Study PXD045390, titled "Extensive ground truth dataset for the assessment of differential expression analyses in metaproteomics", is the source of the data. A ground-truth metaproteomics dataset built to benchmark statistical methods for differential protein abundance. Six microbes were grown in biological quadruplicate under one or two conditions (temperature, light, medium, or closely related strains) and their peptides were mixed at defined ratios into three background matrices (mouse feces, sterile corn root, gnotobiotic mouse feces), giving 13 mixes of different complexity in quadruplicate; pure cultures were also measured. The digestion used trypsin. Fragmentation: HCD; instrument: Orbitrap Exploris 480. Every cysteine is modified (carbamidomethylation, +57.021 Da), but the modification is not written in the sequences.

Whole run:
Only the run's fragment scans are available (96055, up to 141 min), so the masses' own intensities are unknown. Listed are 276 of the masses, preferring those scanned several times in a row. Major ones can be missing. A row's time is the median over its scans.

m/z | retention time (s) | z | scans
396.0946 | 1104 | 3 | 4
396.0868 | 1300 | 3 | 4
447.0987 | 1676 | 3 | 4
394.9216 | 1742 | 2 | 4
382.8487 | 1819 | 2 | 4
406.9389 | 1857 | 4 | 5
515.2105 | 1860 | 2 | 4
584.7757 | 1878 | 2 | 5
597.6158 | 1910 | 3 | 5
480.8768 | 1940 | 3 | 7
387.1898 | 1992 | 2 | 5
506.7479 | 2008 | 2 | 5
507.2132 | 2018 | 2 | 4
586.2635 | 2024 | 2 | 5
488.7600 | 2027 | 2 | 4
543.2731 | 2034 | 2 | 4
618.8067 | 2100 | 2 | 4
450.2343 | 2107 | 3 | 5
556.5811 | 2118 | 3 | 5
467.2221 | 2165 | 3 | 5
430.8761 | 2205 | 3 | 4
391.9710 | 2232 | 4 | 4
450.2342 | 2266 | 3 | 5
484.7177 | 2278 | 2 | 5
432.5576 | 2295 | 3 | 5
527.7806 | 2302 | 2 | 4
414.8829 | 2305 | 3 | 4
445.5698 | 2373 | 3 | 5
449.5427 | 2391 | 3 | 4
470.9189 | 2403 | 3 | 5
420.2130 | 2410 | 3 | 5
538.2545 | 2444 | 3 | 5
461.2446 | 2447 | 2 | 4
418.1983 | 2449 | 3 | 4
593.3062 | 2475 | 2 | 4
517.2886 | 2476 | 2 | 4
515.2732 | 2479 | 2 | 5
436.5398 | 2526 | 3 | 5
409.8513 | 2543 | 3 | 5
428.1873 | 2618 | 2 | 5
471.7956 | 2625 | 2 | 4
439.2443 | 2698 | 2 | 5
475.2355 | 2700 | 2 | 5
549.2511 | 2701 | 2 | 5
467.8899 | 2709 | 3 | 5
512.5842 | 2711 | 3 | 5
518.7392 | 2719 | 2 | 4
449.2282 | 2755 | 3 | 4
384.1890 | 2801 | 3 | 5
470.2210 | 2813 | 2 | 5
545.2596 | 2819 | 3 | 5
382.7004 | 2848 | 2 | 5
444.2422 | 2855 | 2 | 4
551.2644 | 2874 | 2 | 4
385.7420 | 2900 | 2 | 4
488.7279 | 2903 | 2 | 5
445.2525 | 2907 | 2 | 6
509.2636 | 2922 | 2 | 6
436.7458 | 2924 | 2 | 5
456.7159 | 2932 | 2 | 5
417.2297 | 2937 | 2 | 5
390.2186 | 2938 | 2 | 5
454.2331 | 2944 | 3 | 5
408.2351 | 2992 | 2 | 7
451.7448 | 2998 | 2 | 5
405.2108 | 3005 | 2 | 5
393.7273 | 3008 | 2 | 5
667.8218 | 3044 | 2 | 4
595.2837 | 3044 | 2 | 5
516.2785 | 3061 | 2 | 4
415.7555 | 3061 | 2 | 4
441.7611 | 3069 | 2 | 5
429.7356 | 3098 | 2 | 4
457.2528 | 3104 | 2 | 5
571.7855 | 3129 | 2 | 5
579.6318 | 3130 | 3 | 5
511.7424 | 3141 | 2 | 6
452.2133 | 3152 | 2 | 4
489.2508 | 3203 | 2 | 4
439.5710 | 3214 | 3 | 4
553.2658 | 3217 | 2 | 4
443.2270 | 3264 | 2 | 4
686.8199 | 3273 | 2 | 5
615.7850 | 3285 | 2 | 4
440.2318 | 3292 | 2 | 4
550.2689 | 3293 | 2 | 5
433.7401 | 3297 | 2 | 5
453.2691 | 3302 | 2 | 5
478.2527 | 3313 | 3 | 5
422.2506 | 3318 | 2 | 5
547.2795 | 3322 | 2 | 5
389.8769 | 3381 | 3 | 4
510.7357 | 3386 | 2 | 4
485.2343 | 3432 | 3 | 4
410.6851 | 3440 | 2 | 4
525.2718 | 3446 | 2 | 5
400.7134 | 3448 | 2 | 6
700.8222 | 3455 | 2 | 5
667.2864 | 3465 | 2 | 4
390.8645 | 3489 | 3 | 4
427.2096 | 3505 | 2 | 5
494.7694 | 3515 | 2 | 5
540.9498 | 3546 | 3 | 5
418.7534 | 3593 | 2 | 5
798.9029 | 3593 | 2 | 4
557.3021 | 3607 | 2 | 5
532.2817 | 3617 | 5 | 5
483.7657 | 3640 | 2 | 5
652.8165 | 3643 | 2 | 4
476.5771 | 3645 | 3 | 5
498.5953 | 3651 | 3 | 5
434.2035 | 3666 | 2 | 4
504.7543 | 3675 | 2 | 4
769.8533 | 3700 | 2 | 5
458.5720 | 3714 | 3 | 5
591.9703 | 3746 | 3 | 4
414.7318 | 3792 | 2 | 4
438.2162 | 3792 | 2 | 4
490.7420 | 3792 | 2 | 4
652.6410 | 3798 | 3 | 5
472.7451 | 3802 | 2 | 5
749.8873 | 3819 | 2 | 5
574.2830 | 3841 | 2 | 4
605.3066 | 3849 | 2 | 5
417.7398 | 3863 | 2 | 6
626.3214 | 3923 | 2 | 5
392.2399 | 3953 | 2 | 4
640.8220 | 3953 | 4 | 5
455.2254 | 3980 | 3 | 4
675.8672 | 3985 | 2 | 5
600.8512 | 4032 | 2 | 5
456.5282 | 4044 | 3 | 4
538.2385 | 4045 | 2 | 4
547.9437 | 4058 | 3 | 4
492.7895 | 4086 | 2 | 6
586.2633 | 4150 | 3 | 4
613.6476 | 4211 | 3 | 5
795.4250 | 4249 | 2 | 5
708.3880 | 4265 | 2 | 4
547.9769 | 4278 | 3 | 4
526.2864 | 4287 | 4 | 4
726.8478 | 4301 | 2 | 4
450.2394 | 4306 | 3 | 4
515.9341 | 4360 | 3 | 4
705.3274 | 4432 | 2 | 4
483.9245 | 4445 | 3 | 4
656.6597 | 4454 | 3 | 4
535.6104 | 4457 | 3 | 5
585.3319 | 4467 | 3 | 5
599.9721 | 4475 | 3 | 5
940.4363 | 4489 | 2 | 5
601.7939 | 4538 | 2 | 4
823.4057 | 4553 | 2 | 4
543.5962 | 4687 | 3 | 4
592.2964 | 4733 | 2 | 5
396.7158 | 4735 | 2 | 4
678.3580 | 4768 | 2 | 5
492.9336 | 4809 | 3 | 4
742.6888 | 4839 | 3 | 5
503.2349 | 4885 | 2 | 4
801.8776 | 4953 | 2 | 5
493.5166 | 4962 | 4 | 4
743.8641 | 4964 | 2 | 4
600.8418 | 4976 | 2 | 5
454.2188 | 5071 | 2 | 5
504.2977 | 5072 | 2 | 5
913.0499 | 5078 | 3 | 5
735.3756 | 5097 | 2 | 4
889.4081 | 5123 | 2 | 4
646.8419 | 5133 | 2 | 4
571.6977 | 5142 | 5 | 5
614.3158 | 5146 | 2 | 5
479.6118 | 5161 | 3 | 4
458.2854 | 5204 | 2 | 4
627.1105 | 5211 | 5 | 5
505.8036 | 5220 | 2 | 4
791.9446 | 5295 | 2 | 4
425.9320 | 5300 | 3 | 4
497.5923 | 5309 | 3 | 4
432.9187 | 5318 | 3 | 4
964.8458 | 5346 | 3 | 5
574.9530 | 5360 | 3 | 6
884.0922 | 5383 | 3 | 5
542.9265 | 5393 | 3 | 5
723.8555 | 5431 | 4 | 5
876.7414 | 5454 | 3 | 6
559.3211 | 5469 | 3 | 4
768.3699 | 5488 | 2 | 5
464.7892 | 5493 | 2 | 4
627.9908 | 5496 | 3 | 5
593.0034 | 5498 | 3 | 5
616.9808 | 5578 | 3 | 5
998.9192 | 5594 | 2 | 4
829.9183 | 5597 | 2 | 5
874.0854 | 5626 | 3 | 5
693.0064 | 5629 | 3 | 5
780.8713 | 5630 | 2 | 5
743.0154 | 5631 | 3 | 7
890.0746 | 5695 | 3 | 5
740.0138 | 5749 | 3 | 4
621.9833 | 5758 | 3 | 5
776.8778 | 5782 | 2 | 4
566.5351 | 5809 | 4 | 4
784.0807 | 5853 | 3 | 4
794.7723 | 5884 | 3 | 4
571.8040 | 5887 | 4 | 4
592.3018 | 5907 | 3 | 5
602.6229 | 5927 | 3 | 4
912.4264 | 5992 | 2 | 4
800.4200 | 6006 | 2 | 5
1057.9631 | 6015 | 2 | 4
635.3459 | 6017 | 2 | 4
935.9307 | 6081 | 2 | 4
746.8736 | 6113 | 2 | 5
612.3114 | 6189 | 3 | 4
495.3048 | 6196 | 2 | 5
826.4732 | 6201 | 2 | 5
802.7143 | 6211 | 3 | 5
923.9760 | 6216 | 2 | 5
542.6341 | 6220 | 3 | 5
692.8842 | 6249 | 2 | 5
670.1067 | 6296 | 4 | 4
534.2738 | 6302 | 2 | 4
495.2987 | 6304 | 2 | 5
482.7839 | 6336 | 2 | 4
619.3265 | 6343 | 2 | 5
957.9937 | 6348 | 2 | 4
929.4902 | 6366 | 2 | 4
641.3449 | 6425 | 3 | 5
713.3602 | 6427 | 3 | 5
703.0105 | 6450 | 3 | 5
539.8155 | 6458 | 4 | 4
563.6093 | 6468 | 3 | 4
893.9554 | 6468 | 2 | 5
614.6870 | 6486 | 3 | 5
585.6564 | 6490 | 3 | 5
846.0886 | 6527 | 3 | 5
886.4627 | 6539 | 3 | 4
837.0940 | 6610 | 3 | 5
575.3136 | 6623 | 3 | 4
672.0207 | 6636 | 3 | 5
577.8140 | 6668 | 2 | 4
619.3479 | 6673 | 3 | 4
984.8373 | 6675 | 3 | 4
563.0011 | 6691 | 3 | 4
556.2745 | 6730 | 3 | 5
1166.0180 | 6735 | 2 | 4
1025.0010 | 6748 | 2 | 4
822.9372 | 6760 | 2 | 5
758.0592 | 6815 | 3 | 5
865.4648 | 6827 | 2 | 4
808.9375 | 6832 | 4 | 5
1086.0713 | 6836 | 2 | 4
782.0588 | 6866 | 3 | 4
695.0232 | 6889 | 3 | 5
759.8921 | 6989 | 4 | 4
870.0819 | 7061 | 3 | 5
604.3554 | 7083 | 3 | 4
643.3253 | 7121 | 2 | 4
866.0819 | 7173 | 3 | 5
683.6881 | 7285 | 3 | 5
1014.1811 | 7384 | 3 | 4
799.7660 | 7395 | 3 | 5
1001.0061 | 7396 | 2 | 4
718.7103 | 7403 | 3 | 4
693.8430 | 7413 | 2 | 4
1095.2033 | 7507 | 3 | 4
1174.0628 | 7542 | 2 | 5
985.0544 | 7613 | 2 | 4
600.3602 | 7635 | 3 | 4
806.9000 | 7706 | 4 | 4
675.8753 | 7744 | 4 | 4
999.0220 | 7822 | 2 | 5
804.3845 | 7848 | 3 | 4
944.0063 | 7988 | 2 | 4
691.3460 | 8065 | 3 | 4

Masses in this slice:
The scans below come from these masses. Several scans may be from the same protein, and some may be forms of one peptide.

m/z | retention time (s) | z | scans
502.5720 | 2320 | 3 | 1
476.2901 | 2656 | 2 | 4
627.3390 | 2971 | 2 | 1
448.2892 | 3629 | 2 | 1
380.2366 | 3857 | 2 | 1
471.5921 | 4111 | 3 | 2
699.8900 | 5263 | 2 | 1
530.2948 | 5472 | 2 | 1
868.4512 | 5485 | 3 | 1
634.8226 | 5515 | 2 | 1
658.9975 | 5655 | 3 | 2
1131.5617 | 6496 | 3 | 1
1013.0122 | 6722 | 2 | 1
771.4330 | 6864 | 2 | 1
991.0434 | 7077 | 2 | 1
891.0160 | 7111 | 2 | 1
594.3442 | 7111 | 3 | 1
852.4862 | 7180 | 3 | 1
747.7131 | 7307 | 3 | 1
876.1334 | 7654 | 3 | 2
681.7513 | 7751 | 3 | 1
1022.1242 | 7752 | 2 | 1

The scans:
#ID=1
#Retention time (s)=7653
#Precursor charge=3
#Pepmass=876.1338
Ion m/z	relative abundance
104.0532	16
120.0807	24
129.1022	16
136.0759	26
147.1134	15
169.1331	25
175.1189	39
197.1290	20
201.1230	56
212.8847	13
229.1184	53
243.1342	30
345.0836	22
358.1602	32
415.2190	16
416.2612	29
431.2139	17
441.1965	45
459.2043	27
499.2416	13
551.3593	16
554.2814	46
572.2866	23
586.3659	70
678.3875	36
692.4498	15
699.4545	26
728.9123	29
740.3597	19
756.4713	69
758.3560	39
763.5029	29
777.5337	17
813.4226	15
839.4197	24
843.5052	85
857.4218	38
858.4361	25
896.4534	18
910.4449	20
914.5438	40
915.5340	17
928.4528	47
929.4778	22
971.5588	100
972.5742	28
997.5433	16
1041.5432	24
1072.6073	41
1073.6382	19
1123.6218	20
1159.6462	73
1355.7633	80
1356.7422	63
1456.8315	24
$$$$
Possible peptides:
  DLETLGEVALETPVSTGASGLGLGLAR - 0.99
From: 3-oxo-tetronate kinase (pRL120614, Q1M3K0, Rhizobium johnstonii)
Interpreted peaks: 169.1331 [int PV-CO]; 175.1189 [y1]; 197.1290 [int PV]; 201.1230 [a2]; 229.1184 [b2]; 243.1342 [int LE]; 358.1602 [b3]; 415.2190 [int ALET]; 416.2612 [y4]; 431.2139 [a4]; 441.1965 [b4-H2O]; 459.2043 [b4]; 554.2814 [b5-H2O]; 572.2866 [b5]; 586.3659 [y6]; 678.3875 [y15 2+]; 699.4545 [y7]; 728.9123 [y16 2+]; 756.4713 [y8]; 758.3560 [b7]; 839.4197 [b8-H2O]; 843.5052 [y9]; 857.4218 [b8]; 910.4449 [b9-H2O]; 914.5438 [y10]; 928.4528 [b9]; 971.5588 [y11]; 1041.5432 [b10]; 1072.6073 [y12]; 1159.6462 [y13]; 1355.7633 [y15]; 1456.8315 [y16]

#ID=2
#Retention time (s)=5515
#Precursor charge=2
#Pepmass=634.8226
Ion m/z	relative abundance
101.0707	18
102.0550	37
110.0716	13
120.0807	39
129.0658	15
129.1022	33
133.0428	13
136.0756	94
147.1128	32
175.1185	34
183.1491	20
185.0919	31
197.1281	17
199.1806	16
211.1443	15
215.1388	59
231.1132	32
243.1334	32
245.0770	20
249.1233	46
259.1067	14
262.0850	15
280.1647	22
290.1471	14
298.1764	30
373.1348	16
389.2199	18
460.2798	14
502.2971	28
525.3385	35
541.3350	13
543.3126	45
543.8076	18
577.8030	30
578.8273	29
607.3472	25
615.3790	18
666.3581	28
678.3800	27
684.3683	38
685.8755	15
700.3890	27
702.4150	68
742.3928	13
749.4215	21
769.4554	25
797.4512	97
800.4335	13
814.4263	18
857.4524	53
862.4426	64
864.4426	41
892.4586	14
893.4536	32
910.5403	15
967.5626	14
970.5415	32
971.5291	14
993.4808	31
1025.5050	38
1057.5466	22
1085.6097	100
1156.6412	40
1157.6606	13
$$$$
Possible peptides: no peptide assigned
A peptide near this m/z would explain some peaks: ELYCSLLVDR [z=2] - 175.1185 [y1]; 243.1334 [b2]; 290.1471 [y2]; 502.2971 [y4]; 615.3790 [y5]; 702.4150 [y6]; 862.4426 [y7]; 1025.5050 [y8]

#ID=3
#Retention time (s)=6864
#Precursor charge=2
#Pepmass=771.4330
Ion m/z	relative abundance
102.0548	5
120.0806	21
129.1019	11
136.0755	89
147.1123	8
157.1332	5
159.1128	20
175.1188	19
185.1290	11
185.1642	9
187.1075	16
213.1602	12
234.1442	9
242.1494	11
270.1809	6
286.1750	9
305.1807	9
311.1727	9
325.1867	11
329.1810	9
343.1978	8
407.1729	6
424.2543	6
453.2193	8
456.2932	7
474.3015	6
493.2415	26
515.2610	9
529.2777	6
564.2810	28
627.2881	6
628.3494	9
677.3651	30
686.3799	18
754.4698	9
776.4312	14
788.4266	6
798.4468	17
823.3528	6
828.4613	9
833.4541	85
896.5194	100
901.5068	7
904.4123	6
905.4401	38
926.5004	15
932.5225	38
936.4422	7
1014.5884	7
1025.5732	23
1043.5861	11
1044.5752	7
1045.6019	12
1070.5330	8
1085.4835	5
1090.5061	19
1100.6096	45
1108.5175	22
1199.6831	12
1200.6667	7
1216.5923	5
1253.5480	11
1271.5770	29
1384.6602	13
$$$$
Possible peptides:
  IAGTVGFPLPDVTVR - 0.90
From: Malonyl CoA synthetase (matB, Q1MKL6, Rhizobium johnstonii)
Interpreted peaks: 120.0806 [imm. F]; 157.1332 [a2]; 175.1188 [y1]; 185.1290 [b2]; 242.1494 [b3]; 325.1867 [b4-H2O]; 329.1810 [int AGTV]; 343.1978 [b4]; 424.2543 [b5-H2O]; 456.2932 [y4-H2O]; 474.3015 [y4]; 628.3494 [b7-H2O]; 686.3799 [y6]; 896.5194 [y8]; 1025.5732 [y9-H2O]; 1043.5861 [y9]; 1100.6096 [y10]; 1199.6831 [y11]

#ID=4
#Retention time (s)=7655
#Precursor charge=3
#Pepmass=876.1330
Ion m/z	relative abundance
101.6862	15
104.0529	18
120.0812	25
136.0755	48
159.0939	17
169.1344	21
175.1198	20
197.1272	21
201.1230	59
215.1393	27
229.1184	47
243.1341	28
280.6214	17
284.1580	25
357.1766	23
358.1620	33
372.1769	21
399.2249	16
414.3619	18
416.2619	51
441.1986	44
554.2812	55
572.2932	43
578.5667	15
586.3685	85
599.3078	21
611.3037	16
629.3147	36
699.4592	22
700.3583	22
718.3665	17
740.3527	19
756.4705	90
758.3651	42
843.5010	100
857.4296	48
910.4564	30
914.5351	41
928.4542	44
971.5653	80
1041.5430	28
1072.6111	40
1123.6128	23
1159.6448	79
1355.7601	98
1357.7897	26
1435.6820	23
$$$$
Same precursor as scan 1 and at about the same time. Shared peaks include scan 1's y7, y8, y9, y10, y11, y12, y13 and y15.
Possible peptides:
  DLETLGEVALETPVSTGASGLGLGLAR - 0.99
From: 3-oxo-tetronate kinase (pRL120614, Q1M3K0, Rhizobium johnstonii)
Interpreted peaks: 169.1344 [int PV-CO]; 175.1198 [y1]; 197.1272 [int PV]; 201.1230 [a2]; 215.1393 [int TL]; 229.1184 [b2]; 243.1341 [int LE]; 357.1766 [int GEVA]; 358.1620 [b3]; 399.2249 [int LGEV]; 416.2619 [y4]; 441.1986 [b4-H2O]; 554.2812 [b5-H2O]; 572.2932 [b5]; 586.3685 [y6]; 611.3037 [b6-H2O]; 629.3147 [b6]; 699.4592 [y7]; 740.3527 [b7-H2O]; 756.4705 [y8]; 758.3651 [b7]; 843.5010 [y9]; 857.4296 [b8]; 910.4564 [b9-H2O]; 914.5351 [y10]; 928.4542 [b9]; 971.5653 [y11]; 1041.5430 [b10]; 1072.6111 [y12]; 1159.6448 [y13]; 1355.7601 [y15]

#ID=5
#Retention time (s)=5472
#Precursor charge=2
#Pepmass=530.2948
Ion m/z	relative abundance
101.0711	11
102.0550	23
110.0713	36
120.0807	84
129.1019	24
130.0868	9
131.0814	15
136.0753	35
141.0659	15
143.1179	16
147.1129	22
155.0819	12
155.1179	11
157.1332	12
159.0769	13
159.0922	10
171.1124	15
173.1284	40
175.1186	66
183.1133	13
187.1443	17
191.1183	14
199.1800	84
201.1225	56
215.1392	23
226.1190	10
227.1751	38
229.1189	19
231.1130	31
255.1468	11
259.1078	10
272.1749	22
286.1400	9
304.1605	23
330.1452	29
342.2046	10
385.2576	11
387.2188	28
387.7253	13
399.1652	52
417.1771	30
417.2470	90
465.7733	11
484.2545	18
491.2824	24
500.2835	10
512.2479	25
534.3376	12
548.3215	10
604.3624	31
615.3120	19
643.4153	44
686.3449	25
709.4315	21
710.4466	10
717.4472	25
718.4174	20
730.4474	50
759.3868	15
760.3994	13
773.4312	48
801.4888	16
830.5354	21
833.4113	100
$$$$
Possible peptides:
  IIFADDLPR - 0.99
From: Malonyl CoA synthetase (matB, Q1MKL6, Rhizobium johnstonii)
Interpreted peaks: 120.0807 [imm. F]; 175.1186 [y1]; 199.1800 [a2]; 227.1751 [b2]; 255.1468 [y2-NH3]; 272.1749 [y2]; 385.2576 [y3]; 500.2835 [y4]; 615.3120 [y5]; 686.3449 [y6]; 833.4113 [y7]

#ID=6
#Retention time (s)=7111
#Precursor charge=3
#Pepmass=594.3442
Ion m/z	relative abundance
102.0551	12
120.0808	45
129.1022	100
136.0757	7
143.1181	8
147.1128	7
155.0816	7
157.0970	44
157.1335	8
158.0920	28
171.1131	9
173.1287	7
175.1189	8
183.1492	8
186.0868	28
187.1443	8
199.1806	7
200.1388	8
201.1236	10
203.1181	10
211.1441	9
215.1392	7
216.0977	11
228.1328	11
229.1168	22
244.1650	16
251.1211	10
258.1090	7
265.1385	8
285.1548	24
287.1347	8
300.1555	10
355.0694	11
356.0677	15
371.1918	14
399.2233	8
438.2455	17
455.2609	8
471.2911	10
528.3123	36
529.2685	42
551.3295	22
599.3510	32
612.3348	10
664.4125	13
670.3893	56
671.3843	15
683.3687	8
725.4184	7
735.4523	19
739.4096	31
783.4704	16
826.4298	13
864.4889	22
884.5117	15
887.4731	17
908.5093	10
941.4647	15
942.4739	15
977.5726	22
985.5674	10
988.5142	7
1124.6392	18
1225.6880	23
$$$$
Possible peptides:
  NAVGLIDLTTIAAGPGAVK - 0.99
From: 3-oxo-tetronate kinase (pRL120614, Q1M3K0, Rhizobium johnstonii)
Interpreted peaks: 129.1022 [y1-H2O]; 147.1128 [y1]; 158.0920 [a2]; 186.0868 [b2]; 228.1328 [int AVG]; 285.1548 [b3]; 399.2233 [int GLID]; 455.2609 [b5]; 471.2911 [y5]; 528.3123 [y6]; 599.3510 [y7]; 670.3893 [y8]; 683.3687 [b7]; 783.4704 [y9]; 884.5117 [y10]; 985.5674 [y11]

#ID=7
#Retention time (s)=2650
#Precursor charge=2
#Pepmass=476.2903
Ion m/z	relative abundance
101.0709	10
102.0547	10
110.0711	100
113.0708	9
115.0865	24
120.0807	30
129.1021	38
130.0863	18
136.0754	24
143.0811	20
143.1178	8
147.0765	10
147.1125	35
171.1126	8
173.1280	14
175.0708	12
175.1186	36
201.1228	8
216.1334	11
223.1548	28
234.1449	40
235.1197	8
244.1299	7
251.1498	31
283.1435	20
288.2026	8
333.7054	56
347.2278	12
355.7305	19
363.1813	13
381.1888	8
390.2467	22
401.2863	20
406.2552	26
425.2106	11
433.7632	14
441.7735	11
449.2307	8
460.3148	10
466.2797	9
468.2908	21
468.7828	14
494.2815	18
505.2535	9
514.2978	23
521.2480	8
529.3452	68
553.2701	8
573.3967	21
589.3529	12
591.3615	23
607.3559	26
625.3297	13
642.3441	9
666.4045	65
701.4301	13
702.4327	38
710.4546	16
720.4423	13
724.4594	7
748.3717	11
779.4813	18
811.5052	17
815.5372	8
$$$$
Possible peptides: unidentified

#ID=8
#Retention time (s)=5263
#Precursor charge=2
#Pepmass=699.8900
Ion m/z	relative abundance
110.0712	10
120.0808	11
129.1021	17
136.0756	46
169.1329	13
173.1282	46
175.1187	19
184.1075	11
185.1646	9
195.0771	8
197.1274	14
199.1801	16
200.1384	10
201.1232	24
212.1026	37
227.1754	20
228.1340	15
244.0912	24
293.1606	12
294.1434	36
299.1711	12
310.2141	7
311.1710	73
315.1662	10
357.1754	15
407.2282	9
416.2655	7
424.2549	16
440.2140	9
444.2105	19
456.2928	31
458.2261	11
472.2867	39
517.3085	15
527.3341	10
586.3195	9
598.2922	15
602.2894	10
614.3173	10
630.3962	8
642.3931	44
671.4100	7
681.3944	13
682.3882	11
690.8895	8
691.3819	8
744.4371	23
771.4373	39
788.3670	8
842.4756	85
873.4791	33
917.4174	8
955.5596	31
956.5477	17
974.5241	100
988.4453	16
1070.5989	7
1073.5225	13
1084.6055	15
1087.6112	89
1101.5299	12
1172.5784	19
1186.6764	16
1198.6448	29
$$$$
Possible peptides:
  NPVLTENLTGLAR with an M+1 precursor - 0.90
From: Adenylosuccinate lyase (purB, Q1MG34, Rhizobium johnstonii)
Interpreted peaks: 175.1187 [y1]; 184.1075 [a2]; 195.0771 [b2-NH3]; 212.1026 [b2]; 293.1606 [b3-H2O]; 294.1434 [b3-NH3]; 310.2141 [int PVL]; 311.1710 [b3]; 357.1754 [int ENL]; 407.2282 [b4-NH3]; 416.2655 [y4]; 424.2549 [b4]; 458.2261 [int LTEN]; 517.3085 [y5]; 630.3962 [y6]; 744.4371 [y7]; 873.4791 [y8]; 974.5241 [y9]; 1087.6112 [y10]; 1186.6764 [y11]

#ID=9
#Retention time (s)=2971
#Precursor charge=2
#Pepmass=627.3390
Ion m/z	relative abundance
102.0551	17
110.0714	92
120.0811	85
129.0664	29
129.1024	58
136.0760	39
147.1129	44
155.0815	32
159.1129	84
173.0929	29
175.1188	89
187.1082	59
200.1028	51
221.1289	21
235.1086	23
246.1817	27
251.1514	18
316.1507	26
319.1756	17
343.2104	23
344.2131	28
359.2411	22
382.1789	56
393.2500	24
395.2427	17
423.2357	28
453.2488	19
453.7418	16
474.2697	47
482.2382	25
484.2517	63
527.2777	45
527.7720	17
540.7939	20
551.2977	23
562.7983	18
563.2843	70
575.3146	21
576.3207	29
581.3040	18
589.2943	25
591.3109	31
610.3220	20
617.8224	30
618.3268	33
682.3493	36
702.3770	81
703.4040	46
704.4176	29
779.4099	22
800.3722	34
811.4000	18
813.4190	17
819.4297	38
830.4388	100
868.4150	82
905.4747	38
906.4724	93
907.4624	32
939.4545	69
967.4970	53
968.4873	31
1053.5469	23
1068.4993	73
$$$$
Possible peptides:
  ATLHQLDVAER with an M+1 precursor - 0.99
From: 3-oxo-tetronate kinase (pRL120614, Q1M3K0, Rhizobium johnstonii)
Interpreted peaks: 102.0551 [imm. E]; 110.0714 [imm. H]; 155.0815 [b2-H2O]; 173.0929 [b2]; 175.1188 [y1]; 395.2427 [a4]; 423.2357 [b4]; 474.2697 [y4]; 484.2517 [y8 2+]; 540.7939 [y9 2+]; 551.2977 [b5]; 589.2943 [y5]; 591.3109 [y10 2+]; 617.8224 [precursor-H2O 2+]; 618.3268 [precursor-NH3 2+]; 702.3770 [y6]; 779.4099 [b7]; 813.4190 [y7-NH3]; 830.4388 [y7]; 967.4970 [y8]

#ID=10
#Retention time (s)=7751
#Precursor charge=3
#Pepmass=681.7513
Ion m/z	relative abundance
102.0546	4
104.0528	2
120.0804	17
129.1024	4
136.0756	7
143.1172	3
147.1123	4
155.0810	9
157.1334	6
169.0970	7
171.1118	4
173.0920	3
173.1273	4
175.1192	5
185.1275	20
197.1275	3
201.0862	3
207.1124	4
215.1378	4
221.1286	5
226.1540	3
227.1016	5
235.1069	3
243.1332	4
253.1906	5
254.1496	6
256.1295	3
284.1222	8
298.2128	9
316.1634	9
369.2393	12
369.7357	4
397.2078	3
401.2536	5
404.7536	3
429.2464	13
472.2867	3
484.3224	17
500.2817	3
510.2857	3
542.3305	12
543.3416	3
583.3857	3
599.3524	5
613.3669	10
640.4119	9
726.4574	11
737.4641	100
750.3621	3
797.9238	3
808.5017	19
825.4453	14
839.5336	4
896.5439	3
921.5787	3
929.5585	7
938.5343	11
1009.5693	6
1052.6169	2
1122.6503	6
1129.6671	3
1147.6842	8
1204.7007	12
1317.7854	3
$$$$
Possible peptides:
  LAIPAFLIGPEIAPGVPVLR - 0.99
From: 3-oxo-tetronate kinase (pRL120614, Q1M3K0, Rhizobium johnstonii)
Interpreted peaks: 102.0546 [imm. E]; 120.0804 [imm. F]; 143.1172 [int IG-CO]; 155.0810 [int GP]; 157.1334 [a2]; 169.0970 [int PA]; 171.1118 [int IG]; 175.1192 [y1]; 185.1275 [b2]; 197.1275 [int VP]; 215.1378 [int EI-CO]; 227.1016 [int PE]; 243.1332 [int EI]; 254.1496 [int PGV]; 284.1222 [int GPE]; 298.2128 [b3]; 316.1634 [int PAF]; 369.2393 [y7 2+]; 397.2078 [int IGPE]; 404.7536 [y8 2+]; 429.2464 [int IPAF]; 484.3224 [y4]; 542.3305 [int PAFLI]; 583.3857 [y5]; 599.3524 [int PAFLIG]; 613.3669 [b6]; 640.4119 [y6]; 726.4574 [b7]; 737.4641 [y7]; 808.5017 [y8]; 839.5336 [b8]; 896.5439 [b9]; 921.5787 [y9]; 1122.6503 [b11]; 1129.6671 [y11-H2O]; 1147.6842 [y11]; 1204.7007 [y12]; 1317.7854 [y13]

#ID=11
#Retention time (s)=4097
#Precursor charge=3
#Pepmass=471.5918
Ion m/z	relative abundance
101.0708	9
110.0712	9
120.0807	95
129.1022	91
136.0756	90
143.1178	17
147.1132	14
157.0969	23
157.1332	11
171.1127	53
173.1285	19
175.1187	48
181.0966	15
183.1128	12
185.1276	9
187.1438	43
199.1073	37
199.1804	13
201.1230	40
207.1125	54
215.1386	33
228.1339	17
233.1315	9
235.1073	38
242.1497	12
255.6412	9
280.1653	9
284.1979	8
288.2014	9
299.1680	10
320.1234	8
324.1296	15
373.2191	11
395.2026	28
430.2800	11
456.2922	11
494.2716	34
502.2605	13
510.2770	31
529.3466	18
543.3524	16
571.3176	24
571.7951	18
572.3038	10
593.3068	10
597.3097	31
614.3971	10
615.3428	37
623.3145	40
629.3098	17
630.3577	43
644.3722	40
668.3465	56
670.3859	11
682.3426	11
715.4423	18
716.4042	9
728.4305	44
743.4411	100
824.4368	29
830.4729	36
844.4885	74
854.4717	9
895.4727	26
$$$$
Possible peptides:
  YALGIAGVASPTHR - 0.99
From: Aminoglycoside phosphotransferase domain-containing protein (pRL120158, Q1M4U9, Rhizobium johnstonii)
Interpreted peaks: 110.0712 [imm. H]; 136.0756 [imm. Y]; 175.1187 [y1]; 228.1339 [int AGV]; 235.1073 [b2]; 242.1497 [int ALG]; 255.6412 [y4 2+]; 284.1979 [int LGI]; 510.2770 [y4]; 571.3176 [b6-H2O]; 597.3097 [y5]; 668.3465 [y6]; 824.4368 [y8]; 895.4727 [y9]
Probably co-isolated: ISISSPIAR [z=2] - 201.1230 [b2]; 456.2922 [y4]; 630.3577 [y6]; 743.4411 [y7]; 830.4729 [y8]

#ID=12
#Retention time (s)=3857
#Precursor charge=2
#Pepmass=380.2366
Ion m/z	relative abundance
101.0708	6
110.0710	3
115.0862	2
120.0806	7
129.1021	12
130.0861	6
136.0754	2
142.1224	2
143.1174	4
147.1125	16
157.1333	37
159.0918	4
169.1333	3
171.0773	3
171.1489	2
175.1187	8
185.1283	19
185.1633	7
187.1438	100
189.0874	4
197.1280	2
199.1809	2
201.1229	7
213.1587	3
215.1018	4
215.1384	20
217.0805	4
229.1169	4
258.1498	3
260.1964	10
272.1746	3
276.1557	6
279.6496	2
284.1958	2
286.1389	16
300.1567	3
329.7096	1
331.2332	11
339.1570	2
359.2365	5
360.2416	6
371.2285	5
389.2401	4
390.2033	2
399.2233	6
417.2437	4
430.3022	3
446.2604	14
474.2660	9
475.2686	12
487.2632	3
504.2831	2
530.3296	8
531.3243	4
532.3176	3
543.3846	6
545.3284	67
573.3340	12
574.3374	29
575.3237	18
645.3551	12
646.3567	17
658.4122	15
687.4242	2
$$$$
Possible peptides:
  TLVDALK - 0.90
From: Parvulin-like PPIase (ppiD, Q1MGE3, Rhizobium johnstonii)
Interpreted peaks: 129.1021 [y1-H2O]; 130.0861 [y1-NH3]; 147.1125 [y1]; 157.1333 [int AL-CO]; 185.1283 [int AL]; 185.1633 [int LV-CO]; 187.1438 [a2]; 197.1280 [b2-H2O]; 213.1587 [int LV]; 215.1018 [int VD]; 215.1384 [b2]; 260.1964 [y2]; 286.1389 [int VDA]; 300.1567 [int DAL]; 329.7096 [y6 2+]; 331.2332 [y3]; 371.2285 [precursor-H2O 2+]; 399.2233 [int LVDA]; 446.2604 [y4]; 545.3284 [y5]; 658.4122 [y6]

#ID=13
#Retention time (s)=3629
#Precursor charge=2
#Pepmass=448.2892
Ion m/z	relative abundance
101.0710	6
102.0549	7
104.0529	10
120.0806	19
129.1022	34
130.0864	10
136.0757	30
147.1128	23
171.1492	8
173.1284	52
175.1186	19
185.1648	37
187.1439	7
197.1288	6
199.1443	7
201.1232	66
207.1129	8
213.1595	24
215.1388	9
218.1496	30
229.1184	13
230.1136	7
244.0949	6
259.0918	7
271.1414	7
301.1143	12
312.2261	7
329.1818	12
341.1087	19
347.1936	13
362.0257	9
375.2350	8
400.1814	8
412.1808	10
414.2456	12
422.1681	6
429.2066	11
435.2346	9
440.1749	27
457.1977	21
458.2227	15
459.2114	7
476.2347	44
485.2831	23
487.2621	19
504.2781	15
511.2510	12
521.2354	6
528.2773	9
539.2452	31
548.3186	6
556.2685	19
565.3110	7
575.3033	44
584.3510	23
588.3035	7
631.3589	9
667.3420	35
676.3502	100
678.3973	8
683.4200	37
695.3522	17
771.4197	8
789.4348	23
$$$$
Possible peptides:
  LVVVAPAAR - 0.99
From: Malonyl CoA synthetase (matB, Q1MKL6, Rhizobium johnstonii)
Interpreted peaks: 175.1186 [y1]; 185.1648 [a2]; 213.1595 [b2]; 312.2261 [b3]; 414.2456 [y4]; 485.2831 [y5]; 584.3510 [y6]; 683.4200 [y7]
Probably co-isolated: VGNEGVITVEEAK [z=3] - 147.1128 [y1]; 218.1496 [y2]; 271.1414 [b3]; 347.1936 [y3]; 400.1814 [b4]; 476.2347 [y4]; 556.2685 [b6]; 575.3033 [y5]; 676.3502 [y6]; 789.4348 [y7]

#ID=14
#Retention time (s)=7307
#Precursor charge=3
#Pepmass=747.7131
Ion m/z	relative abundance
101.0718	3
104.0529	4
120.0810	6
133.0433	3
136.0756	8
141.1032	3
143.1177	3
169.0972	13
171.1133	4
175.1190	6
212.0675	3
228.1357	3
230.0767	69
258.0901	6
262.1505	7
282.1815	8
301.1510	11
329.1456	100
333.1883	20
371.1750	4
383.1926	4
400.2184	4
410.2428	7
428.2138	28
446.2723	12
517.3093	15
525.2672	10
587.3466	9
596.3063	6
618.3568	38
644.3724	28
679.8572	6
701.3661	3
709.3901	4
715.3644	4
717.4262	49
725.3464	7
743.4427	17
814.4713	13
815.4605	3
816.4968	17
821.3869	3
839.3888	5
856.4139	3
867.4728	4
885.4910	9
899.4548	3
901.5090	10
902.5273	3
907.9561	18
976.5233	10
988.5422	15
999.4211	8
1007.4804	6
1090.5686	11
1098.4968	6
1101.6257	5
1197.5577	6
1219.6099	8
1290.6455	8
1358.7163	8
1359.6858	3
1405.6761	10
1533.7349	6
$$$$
Possible peptides: no peptide assigned
A peptide near this m/z would explain some peaks: VAMLTAGGLAPCLSSAVGGLIER [z=3] - 171.1133 [b2]; 175.1190 [y1]; 644.3724 [y6]; 701.3661 [b8]; 743.4427 [y7]; 885.4910 [b10]; 901.5090 [y9]; 988.5422 [y10]; 1101.6257 [y11]; 1358.7163 [y13]

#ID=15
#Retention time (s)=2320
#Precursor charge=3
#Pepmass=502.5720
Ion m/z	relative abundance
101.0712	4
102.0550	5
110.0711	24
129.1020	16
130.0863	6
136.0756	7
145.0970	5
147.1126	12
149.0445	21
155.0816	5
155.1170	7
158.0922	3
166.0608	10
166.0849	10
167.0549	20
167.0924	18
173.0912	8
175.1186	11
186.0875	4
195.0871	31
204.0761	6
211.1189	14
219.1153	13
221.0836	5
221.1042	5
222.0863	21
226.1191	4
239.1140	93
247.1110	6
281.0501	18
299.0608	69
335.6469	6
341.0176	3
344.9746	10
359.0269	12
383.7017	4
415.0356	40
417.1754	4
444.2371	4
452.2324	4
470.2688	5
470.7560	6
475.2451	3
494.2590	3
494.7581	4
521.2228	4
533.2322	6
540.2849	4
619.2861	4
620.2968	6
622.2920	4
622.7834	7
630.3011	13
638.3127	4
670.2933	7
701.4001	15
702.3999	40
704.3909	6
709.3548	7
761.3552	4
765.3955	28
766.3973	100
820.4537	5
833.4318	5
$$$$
Possible peptides: no reliable match

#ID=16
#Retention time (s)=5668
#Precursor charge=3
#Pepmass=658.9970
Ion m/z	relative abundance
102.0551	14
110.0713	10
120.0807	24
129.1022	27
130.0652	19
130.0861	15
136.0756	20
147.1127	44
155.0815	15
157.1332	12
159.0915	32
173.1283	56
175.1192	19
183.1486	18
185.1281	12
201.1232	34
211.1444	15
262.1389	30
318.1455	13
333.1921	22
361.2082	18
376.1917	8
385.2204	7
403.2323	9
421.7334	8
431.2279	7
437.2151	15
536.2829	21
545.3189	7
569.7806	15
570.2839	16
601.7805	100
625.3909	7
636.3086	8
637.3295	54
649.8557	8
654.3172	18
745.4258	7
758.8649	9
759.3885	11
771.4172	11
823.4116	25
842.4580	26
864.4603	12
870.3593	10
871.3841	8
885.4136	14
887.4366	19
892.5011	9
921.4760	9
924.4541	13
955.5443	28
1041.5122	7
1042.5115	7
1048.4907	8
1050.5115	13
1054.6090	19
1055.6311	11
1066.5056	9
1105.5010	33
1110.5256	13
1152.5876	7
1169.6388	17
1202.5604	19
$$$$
Possible peptides:
  STLHGGTPLGETWTVFDR with an M+1 precursor - 0.98
From: Aminoglycoside phosphotransferase domain-containing protein (pRL120158, Q1M4U9, Rhizobium johnstonii)
Interpreted peaks: 102.0551 [imm. E]; 110.0713 [imm. H]; 120.0807 [imm. F]; 159.0915 [imm. W]; 175.1192 [y1]; 376.1917 [b8 2+]; 437.2151 [y3]; 536.2829 [y4]; 636.3086 [b7-H2O]; 637.3295 [y5]; 654.3172 [b7]; 823.4116 [y6]; 864.4603 [b9]; 921.4760 [b10]; 924.4541 [y7]; 1050.5115 [b11]; 1110.5256 [y9]

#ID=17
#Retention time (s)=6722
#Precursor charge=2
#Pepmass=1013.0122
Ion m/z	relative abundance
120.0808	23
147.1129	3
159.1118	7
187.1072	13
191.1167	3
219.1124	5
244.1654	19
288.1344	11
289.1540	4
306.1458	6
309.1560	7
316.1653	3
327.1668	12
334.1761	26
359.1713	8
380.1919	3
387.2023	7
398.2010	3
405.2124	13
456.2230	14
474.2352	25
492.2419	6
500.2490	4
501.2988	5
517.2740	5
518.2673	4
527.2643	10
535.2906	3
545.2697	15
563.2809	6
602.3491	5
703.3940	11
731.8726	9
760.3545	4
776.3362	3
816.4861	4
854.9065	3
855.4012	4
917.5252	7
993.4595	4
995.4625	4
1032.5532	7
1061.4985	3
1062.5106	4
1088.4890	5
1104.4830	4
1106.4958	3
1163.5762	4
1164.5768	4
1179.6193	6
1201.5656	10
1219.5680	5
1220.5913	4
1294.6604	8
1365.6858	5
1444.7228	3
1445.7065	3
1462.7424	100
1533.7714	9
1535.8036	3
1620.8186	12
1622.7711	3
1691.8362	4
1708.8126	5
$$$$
Possible peptides:
  SVFASAPADFDTITTGSIPK - 0.99
From: Transmembrane protein (RL4293, Q1MBA2, Rhizobium johnstonii)
Interpreted peaks: 120.0808 [imm. F]; 147.1129 [y1]; 159.1118 [a2]; 187.1072 [b2]; 191.1167 [int FA-CO]; 219.1124 [int FA]; 244.1654 [y2]; 288.1344 [int FAS-H2O]; 306.1458 [int FAS]; 316.1653 [b3-H2O]; 327.1668 [int ASAP]; 334.1761 [b3]; 387.2023 [b4-H2O]; 405.2124 [b4]; 474.2352 [b5-H2O]; 492.2419 [b5]; 501.2988 [y5]; 545.2697 [b6-H2O]; 563.2809 [b6]; 602.3491 [y6]; 703.3940 [y7]; 731.8726 [y14 2+]; 816.4861 [y8]; 917.5252 [y9]; 993.4595 [b10]; 1032.5532 [y10]; 1179.6193 [y11]; 1294.6604 [y12]; 1365.6858 [y13]; 1444.7228 [y14-H2O]; 1445.7065 [y14-NH3]; 1462.7424 [y14]; 1533.7714 [y15]; 1620.8186 [y16]; 1691.8362 [y17]

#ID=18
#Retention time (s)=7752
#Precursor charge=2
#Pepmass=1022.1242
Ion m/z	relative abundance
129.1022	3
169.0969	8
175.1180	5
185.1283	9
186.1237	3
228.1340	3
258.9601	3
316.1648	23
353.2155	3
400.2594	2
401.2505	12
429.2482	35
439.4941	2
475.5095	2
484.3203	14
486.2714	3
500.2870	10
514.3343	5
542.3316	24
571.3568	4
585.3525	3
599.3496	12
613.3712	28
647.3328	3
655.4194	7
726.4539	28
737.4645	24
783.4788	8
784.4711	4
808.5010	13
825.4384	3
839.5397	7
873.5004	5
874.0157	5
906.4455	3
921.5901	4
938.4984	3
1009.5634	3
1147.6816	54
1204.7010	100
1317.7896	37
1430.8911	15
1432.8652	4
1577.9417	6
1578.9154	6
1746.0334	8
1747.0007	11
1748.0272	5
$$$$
Same neutral mass as scan 10, at another charge and at about the same time. Recurring here: that scan's y1, y4, y7, y8, y9, y11, y12 and y13.
Possible peptides:
  LAIPAFLIGPEIAPGVPVLR - 0.99
From: 3-oxo-tetronate kinase (pRL120614, Q1M3K0, Rhizobium johnstonii)
Interpreted peaks: 169.0969 [int PA]; 175.1180 [y1]; 185.1283 [b2]; 316.1648 [int PAF]; 353.2155 [int AIPA]; 429.2482 [int IPAF]; 484.3203 [y4]; 542.3316 [int PAFLI]; 613.3712 [b6]; 726.4539 [b7]; 737.4645 [y7]; 808.5010 [y8]; 839.5397 [b8]; 921.5901 [y9]; 1147.6816 [y11]; 1204.7010 [y12]; 1317.7896 [y13]; 1577.9417 [y15]; 1746.0334 [y17]

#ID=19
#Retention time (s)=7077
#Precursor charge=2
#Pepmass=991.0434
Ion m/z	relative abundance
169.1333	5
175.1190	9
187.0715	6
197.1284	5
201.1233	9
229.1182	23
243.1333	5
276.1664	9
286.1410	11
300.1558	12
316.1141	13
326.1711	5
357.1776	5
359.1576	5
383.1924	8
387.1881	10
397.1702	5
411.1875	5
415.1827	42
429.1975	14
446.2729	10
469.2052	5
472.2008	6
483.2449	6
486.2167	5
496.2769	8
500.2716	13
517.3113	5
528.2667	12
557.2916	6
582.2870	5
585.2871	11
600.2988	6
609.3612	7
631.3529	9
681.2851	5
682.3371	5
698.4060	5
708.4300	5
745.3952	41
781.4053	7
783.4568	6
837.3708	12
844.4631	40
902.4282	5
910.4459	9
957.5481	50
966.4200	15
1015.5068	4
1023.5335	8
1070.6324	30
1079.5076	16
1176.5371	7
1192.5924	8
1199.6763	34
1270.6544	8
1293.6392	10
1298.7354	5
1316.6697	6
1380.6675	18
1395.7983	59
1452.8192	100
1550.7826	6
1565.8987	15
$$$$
Possible peptides: unidentified
A peptide near this m/z would explain some peaks: ATADAGLSTLIEGVEM[Oxidation]TER [z=2] - 175.1190 [y1]; 359.1576 [b4]; 600.2988 [b7]; 681.2851 [y5]; 966.4200 [y8]; 1079.5076 [y9]; 1192.5924 [y10]; 1293.6392 [y11]; 1380.6675 [y12]; 1550.7826 [y14]

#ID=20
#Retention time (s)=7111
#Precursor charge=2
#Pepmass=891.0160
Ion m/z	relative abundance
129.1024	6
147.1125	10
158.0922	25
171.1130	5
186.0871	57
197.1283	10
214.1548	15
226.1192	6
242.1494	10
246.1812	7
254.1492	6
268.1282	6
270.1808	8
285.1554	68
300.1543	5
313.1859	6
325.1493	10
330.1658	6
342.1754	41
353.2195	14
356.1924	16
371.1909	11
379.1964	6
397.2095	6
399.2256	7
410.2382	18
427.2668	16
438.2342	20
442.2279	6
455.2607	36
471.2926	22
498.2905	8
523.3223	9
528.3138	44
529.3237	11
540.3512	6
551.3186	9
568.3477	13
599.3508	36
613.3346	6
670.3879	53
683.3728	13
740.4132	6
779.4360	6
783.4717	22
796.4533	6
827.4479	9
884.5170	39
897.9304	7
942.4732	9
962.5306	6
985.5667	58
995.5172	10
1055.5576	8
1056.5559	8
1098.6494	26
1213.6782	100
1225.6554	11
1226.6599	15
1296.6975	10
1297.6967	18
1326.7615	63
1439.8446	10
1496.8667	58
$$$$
The same neutral mass as scan 6, at another charge and at about the same time. The peaks in common include scan 6's y1, y5, y6, y7, y8, y9, y10 and y11.
Possible peptides:
  NAVGLIDLTTIAAGPGAVK - 0.99
From: 3-oxo-tetronate kinase (pRL120614, Q1M3K0, Rhizobium johnstonii)
Interpreted peaks: 129.1024 [y1-H2O]; 147.1125 [y1]; 158.0922 [a2]; 171.1130 [int AV]; 186.0871 [b2]; 226.1192 [int AGP]; 246.1812 [y2]; 268.1282 [b3-NH3]; 270.1808 [int VGL]; 285.1554 [b3]; 313.1859 [int IAAG]; 325.1493 [b4-NH3]; 330.1658 [int DLT]; 342.1754 [b4]; 399.2256 [int GLID]; 427.2668 [a5]; 438.2342 [b5-NH3]; 455.2607 [b5]; 471.2926 [y5]; 528.3138 [y6]; 540.3512 [a6]; 551.3186 [b6-NH3]; 568.3477 [b6]; 599.3508 [y7]; 670.3879 [y8]; 683.3728 [b7]; 779.4360 [b8-NH3]; 783.4717 [y9]; 796.4533 [b8]; 884.5170 [y10]; 985.5667 [y11]; 1098.6494 [y12]; 1213.6782 [y13]; 1326.7615 [y14]; 1439.8446 [y15]; 1496.8667 [y16]

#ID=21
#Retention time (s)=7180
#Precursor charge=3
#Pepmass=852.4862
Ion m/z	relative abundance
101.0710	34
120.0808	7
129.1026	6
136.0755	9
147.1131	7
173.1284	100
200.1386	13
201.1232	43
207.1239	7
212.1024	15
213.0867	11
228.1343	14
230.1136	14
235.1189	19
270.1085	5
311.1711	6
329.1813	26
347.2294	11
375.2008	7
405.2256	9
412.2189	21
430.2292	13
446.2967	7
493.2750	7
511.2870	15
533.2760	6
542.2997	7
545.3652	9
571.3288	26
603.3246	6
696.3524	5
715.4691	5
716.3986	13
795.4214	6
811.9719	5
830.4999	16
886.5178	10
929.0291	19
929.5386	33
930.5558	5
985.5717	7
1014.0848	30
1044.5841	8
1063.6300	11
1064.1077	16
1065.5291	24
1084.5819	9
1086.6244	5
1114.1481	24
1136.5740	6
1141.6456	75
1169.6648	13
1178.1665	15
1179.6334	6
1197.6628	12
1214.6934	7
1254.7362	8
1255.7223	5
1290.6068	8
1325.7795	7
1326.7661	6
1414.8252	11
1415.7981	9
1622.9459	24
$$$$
Possible peptides:
  TVQTVGIPHPSLALPDVDAVVVSLK - 0.99
From: 3-oxo-tetronate kinase (pRL120614, Q1M3K0, Rhizobium johnstonii)
Interpreted peaks: 101.0710 [imm. Q]; 129.1026 [y1-H2O]; 147.1131 [y1]; 173.1284 [a2]; 200.1386 [int VQ-CO]; 201.1232 [b2]; 207.1239 [int PH-CO]; 212.1024 [int QT-H2O]; 213.0867 [int PD]; 228.1343 [int VQ]; 230.1136 [int QT]; 235.1189 [int PH]; 311.1711 [b3-H2O]; 329.1813 [b3]; 347.2294 [y3]; 405.2256 [int GIPH]; 412.2189 [b4-H2O]; 430.2292 [b4]; 446.2967 [y4]; 511.2870 [b5-H2O]; 545.3652 [y5]; 571.3288 [y11 2+]; 603.3246 [int PHPSLA]; 715.4691 [y7]; 811.9719 [y16 2+]; 830.4999 [y8]; 929.0291 [y18 2+]; 929.5386 [y18 2+ isotope]; 985.5717 [y19 2+]; 1014.0848 [y20 2+]; 1044.5841 [y10]; 1063.6300 [y21 2+]; 1114.1481 [y22 2+]; 1141.6456 [y11]; 1169.6648 [y23-NH3 2+]; 1178.1665 [y23 2+]; 1254.7362 [y12]; 1325.7795 [y13]; 1414.8252 [b14]; 1622.9459 [y16]

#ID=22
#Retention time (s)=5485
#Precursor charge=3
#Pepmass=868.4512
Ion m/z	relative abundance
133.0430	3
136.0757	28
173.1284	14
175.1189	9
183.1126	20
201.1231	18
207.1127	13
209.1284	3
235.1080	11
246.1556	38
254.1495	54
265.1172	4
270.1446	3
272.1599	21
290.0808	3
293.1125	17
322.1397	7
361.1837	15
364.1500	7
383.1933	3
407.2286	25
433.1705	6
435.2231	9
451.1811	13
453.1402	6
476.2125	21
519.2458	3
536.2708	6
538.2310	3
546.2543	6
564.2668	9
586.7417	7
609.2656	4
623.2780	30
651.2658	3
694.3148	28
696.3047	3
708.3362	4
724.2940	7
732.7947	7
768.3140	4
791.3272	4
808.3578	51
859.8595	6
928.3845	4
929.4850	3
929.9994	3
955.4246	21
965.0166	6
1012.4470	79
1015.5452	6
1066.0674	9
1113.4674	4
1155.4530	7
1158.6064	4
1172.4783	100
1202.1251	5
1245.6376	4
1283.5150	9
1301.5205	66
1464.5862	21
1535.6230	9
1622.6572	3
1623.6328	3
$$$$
Possible peptides:
  ISSGGATTADAIRPVGGLSAIVAGSCSK - 0.90
From: 3-oxo-tetronate kinase (pRL120614, Q1M3K0, Rhizobium johnstonii)
Interpreted peaks: 133.0430 [imm. C(cam)]; 173.1284 [a2]; 183.1126 [b2-H2O]; 201.1231 [b2]; 270.1446 [b3-H2O]; 538.2310 [y5]; 609.2656 [y6]; 708.3362 [y7]; 929.4850 [y19 2+]; 965.0166 [y20 2+]; 1015.5452 [y21 2+]; 1066.0674 [y22 2+]; 1158.6064 [y25 2+]; 1202.1251 [y26 2+]; 1245.6376 [y27 2+]
Probably co-isolated: LSAYECGFNAFDDAR [z=2] - 175.1189 [y1]; 246.1556 [y2]; 272.1599 [b3]; 361.1837 [y3]; 435.2231 [b4]; 476.2125 [y4]; 564.2668 [b5]; 623.2780 [y5]; 694.3148 [y6]; 724.2940 [b6]; 808.3578 [y7]; 928.3845 [b8]; 955.4246 [y8]; 1012.4470 [y9]; 1113.4674 [b10]; 1172.4783 [y10]; 1301.5205 [y11]; 1464.5862 [y12]; 1535.6230 [y13]; 1622.6572 [y14]

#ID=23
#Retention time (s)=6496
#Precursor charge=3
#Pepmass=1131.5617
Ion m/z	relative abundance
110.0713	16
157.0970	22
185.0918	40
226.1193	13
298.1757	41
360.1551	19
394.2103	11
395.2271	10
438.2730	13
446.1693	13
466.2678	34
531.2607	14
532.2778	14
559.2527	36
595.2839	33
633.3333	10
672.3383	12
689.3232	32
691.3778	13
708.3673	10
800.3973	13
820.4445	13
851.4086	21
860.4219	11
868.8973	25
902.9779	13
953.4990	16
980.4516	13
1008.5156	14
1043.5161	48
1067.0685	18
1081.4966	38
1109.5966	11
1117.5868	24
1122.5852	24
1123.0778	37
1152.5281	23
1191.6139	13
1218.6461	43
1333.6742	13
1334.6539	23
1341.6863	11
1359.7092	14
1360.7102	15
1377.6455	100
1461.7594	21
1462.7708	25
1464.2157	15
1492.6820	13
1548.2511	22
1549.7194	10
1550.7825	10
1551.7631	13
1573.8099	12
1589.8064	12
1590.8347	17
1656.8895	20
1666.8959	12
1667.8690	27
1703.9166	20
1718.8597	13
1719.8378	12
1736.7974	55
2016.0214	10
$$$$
Possible peptides:
  SPLPAPGAPLPHYVSTAPFDPQATESMTAAQSR - 0.90
From: Transmembrane permease component of ABC transporter (pRL110051, Q1M6Y6, Rhizobium johnstonii)
Interpreted peaks: 110.0713 [imm. H]; 157.0970 [a2]; 185.0918 [b2]; 226.1193 [int PQ]; 298.1757 [b3]; 360.1551 [int PFD]; 394.2103 [int PAPGA]; 395.2271 [b4]; 438.2730 [a5]; 466.2678 [b5]; 532.2778 [y5]; 633.3333 [y6]; 689.3232 [y13 2+]; 691.3778 [b8]; 851.4086 [y8]; 868.8973 [y16 2+]; 980.4516 [y9]; 1008.5156 [b20 2+]; 1081.4966 [y10]; 1152.5281 [y11]; 1377.6455 [y13]; 1464.2157 [y28 2+]; 1492.6820 [y14]; 1548.2511 [y30 2+]; 1656.8895 [b17]; 1736.7974 [y16]; 2016.0214 [b20]

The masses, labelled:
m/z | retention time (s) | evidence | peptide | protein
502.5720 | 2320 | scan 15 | unknown | -
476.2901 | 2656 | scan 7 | unknown | -
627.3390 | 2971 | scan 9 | ATLHQLDVAER with an M+1 precursor | 3-oxo-tetronate kinase (Q1M3K0)
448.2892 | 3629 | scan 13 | LVVVAPAAR | matB
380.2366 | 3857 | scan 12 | TLVDALK | ppiD
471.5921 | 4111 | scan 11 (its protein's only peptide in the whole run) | YALGIAGVASPTHR | Aminoglycoside phosphotransferase domain-containing protein (Q1M4U9) (rests on one peptide)
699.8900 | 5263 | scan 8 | NPVLTENLTGLAR with an M+1 precursor | purB
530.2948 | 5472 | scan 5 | IIFADDLPR | matB
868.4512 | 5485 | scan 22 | ISSGGATTADAIRPVGGLSAIVAGSCSK | 3-oxo-tetronate kinase (Q1M3K0)
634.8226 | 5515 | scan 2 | unknown | -
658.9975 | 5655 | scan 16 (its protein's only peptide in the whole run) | STLHGGTPLGETWTVFDR with an M+1 precursor | Aminoglycoside phosphotransferase domain-containing protein (Q1M4U9) (rests on one peptide)
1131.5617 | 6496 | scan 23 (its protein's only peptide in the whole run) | SPLPAPGAPLPHYVSTAPFDPQATESMTAAQSR | Transmembrane permease component of ABC transporter (Q1M6Y6) (rests on one peptide)
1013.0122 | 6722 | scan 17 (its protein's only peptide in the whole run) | SVFASAPADFDTITTGSIPK | Transmembrane protein (Q1MBA2) (rests on one peptide)
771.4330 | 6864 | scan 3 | IAGTVGFPLPDVTVR | matB
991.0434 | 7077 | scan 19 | unknown | -
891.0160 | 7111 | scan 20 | NAVGLIDLTTIAAGPGAVK | 3-oxo-tetronate kinase (Q1M3K0)
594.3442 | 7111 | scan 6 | NAVGLIDLTTIAAGPGAVK | 3-oxo-tetronate kinase (Q1M3K0)
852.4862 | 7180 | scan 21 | TVQTVGIPHPSLALPDVDAVVVSLK | 3-oxo-tetronate kinase (Q1M3K0)
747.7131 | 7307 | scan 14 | unknown | -
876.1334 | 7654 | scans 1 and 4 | DLETLGEVALETPVSTGASGLGLGLAR | 3-oxo-tetronate kinase (Q1M3K0)
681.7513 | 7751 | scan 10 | LAIPAFLIGPEIAPGVPVLR | 3-oxo-tetronate kinase (Q1M3K0)
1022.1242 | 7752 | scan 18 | LAIPAFLIGPEIAPGVPVLR | 3-oxo-tetronate kinase (Q1M3K0)

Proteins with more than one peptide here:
- Scans 1, 4, 6, 9, 10, 18, 20, 21 and 22: 6 peptides of 3-oxo-tetronate kinase (pRL120614, Q1M3K0, Rhizobium johnstonii). These scans cover residues 29-53, 166-184, 207-233, 241-279 and 375-394 of its 426 residues.
- Scans 3, 5 and 13: 3 peptides of Malonyl CoA synthetase (matB, Q1MKL6, Rhizobium johnstonii). These scans cover residues 102-110, 317-331 and 474-482 of its 504 residues.
- Scans 11 and 16: 2 peptides of Aminoglycoside phosphotransferase domain-containing protein (pRL120158, Q1M4U9, Rhizobium johnstonii). These scans cover residues 32-45 and 138-155 of its 322 residues.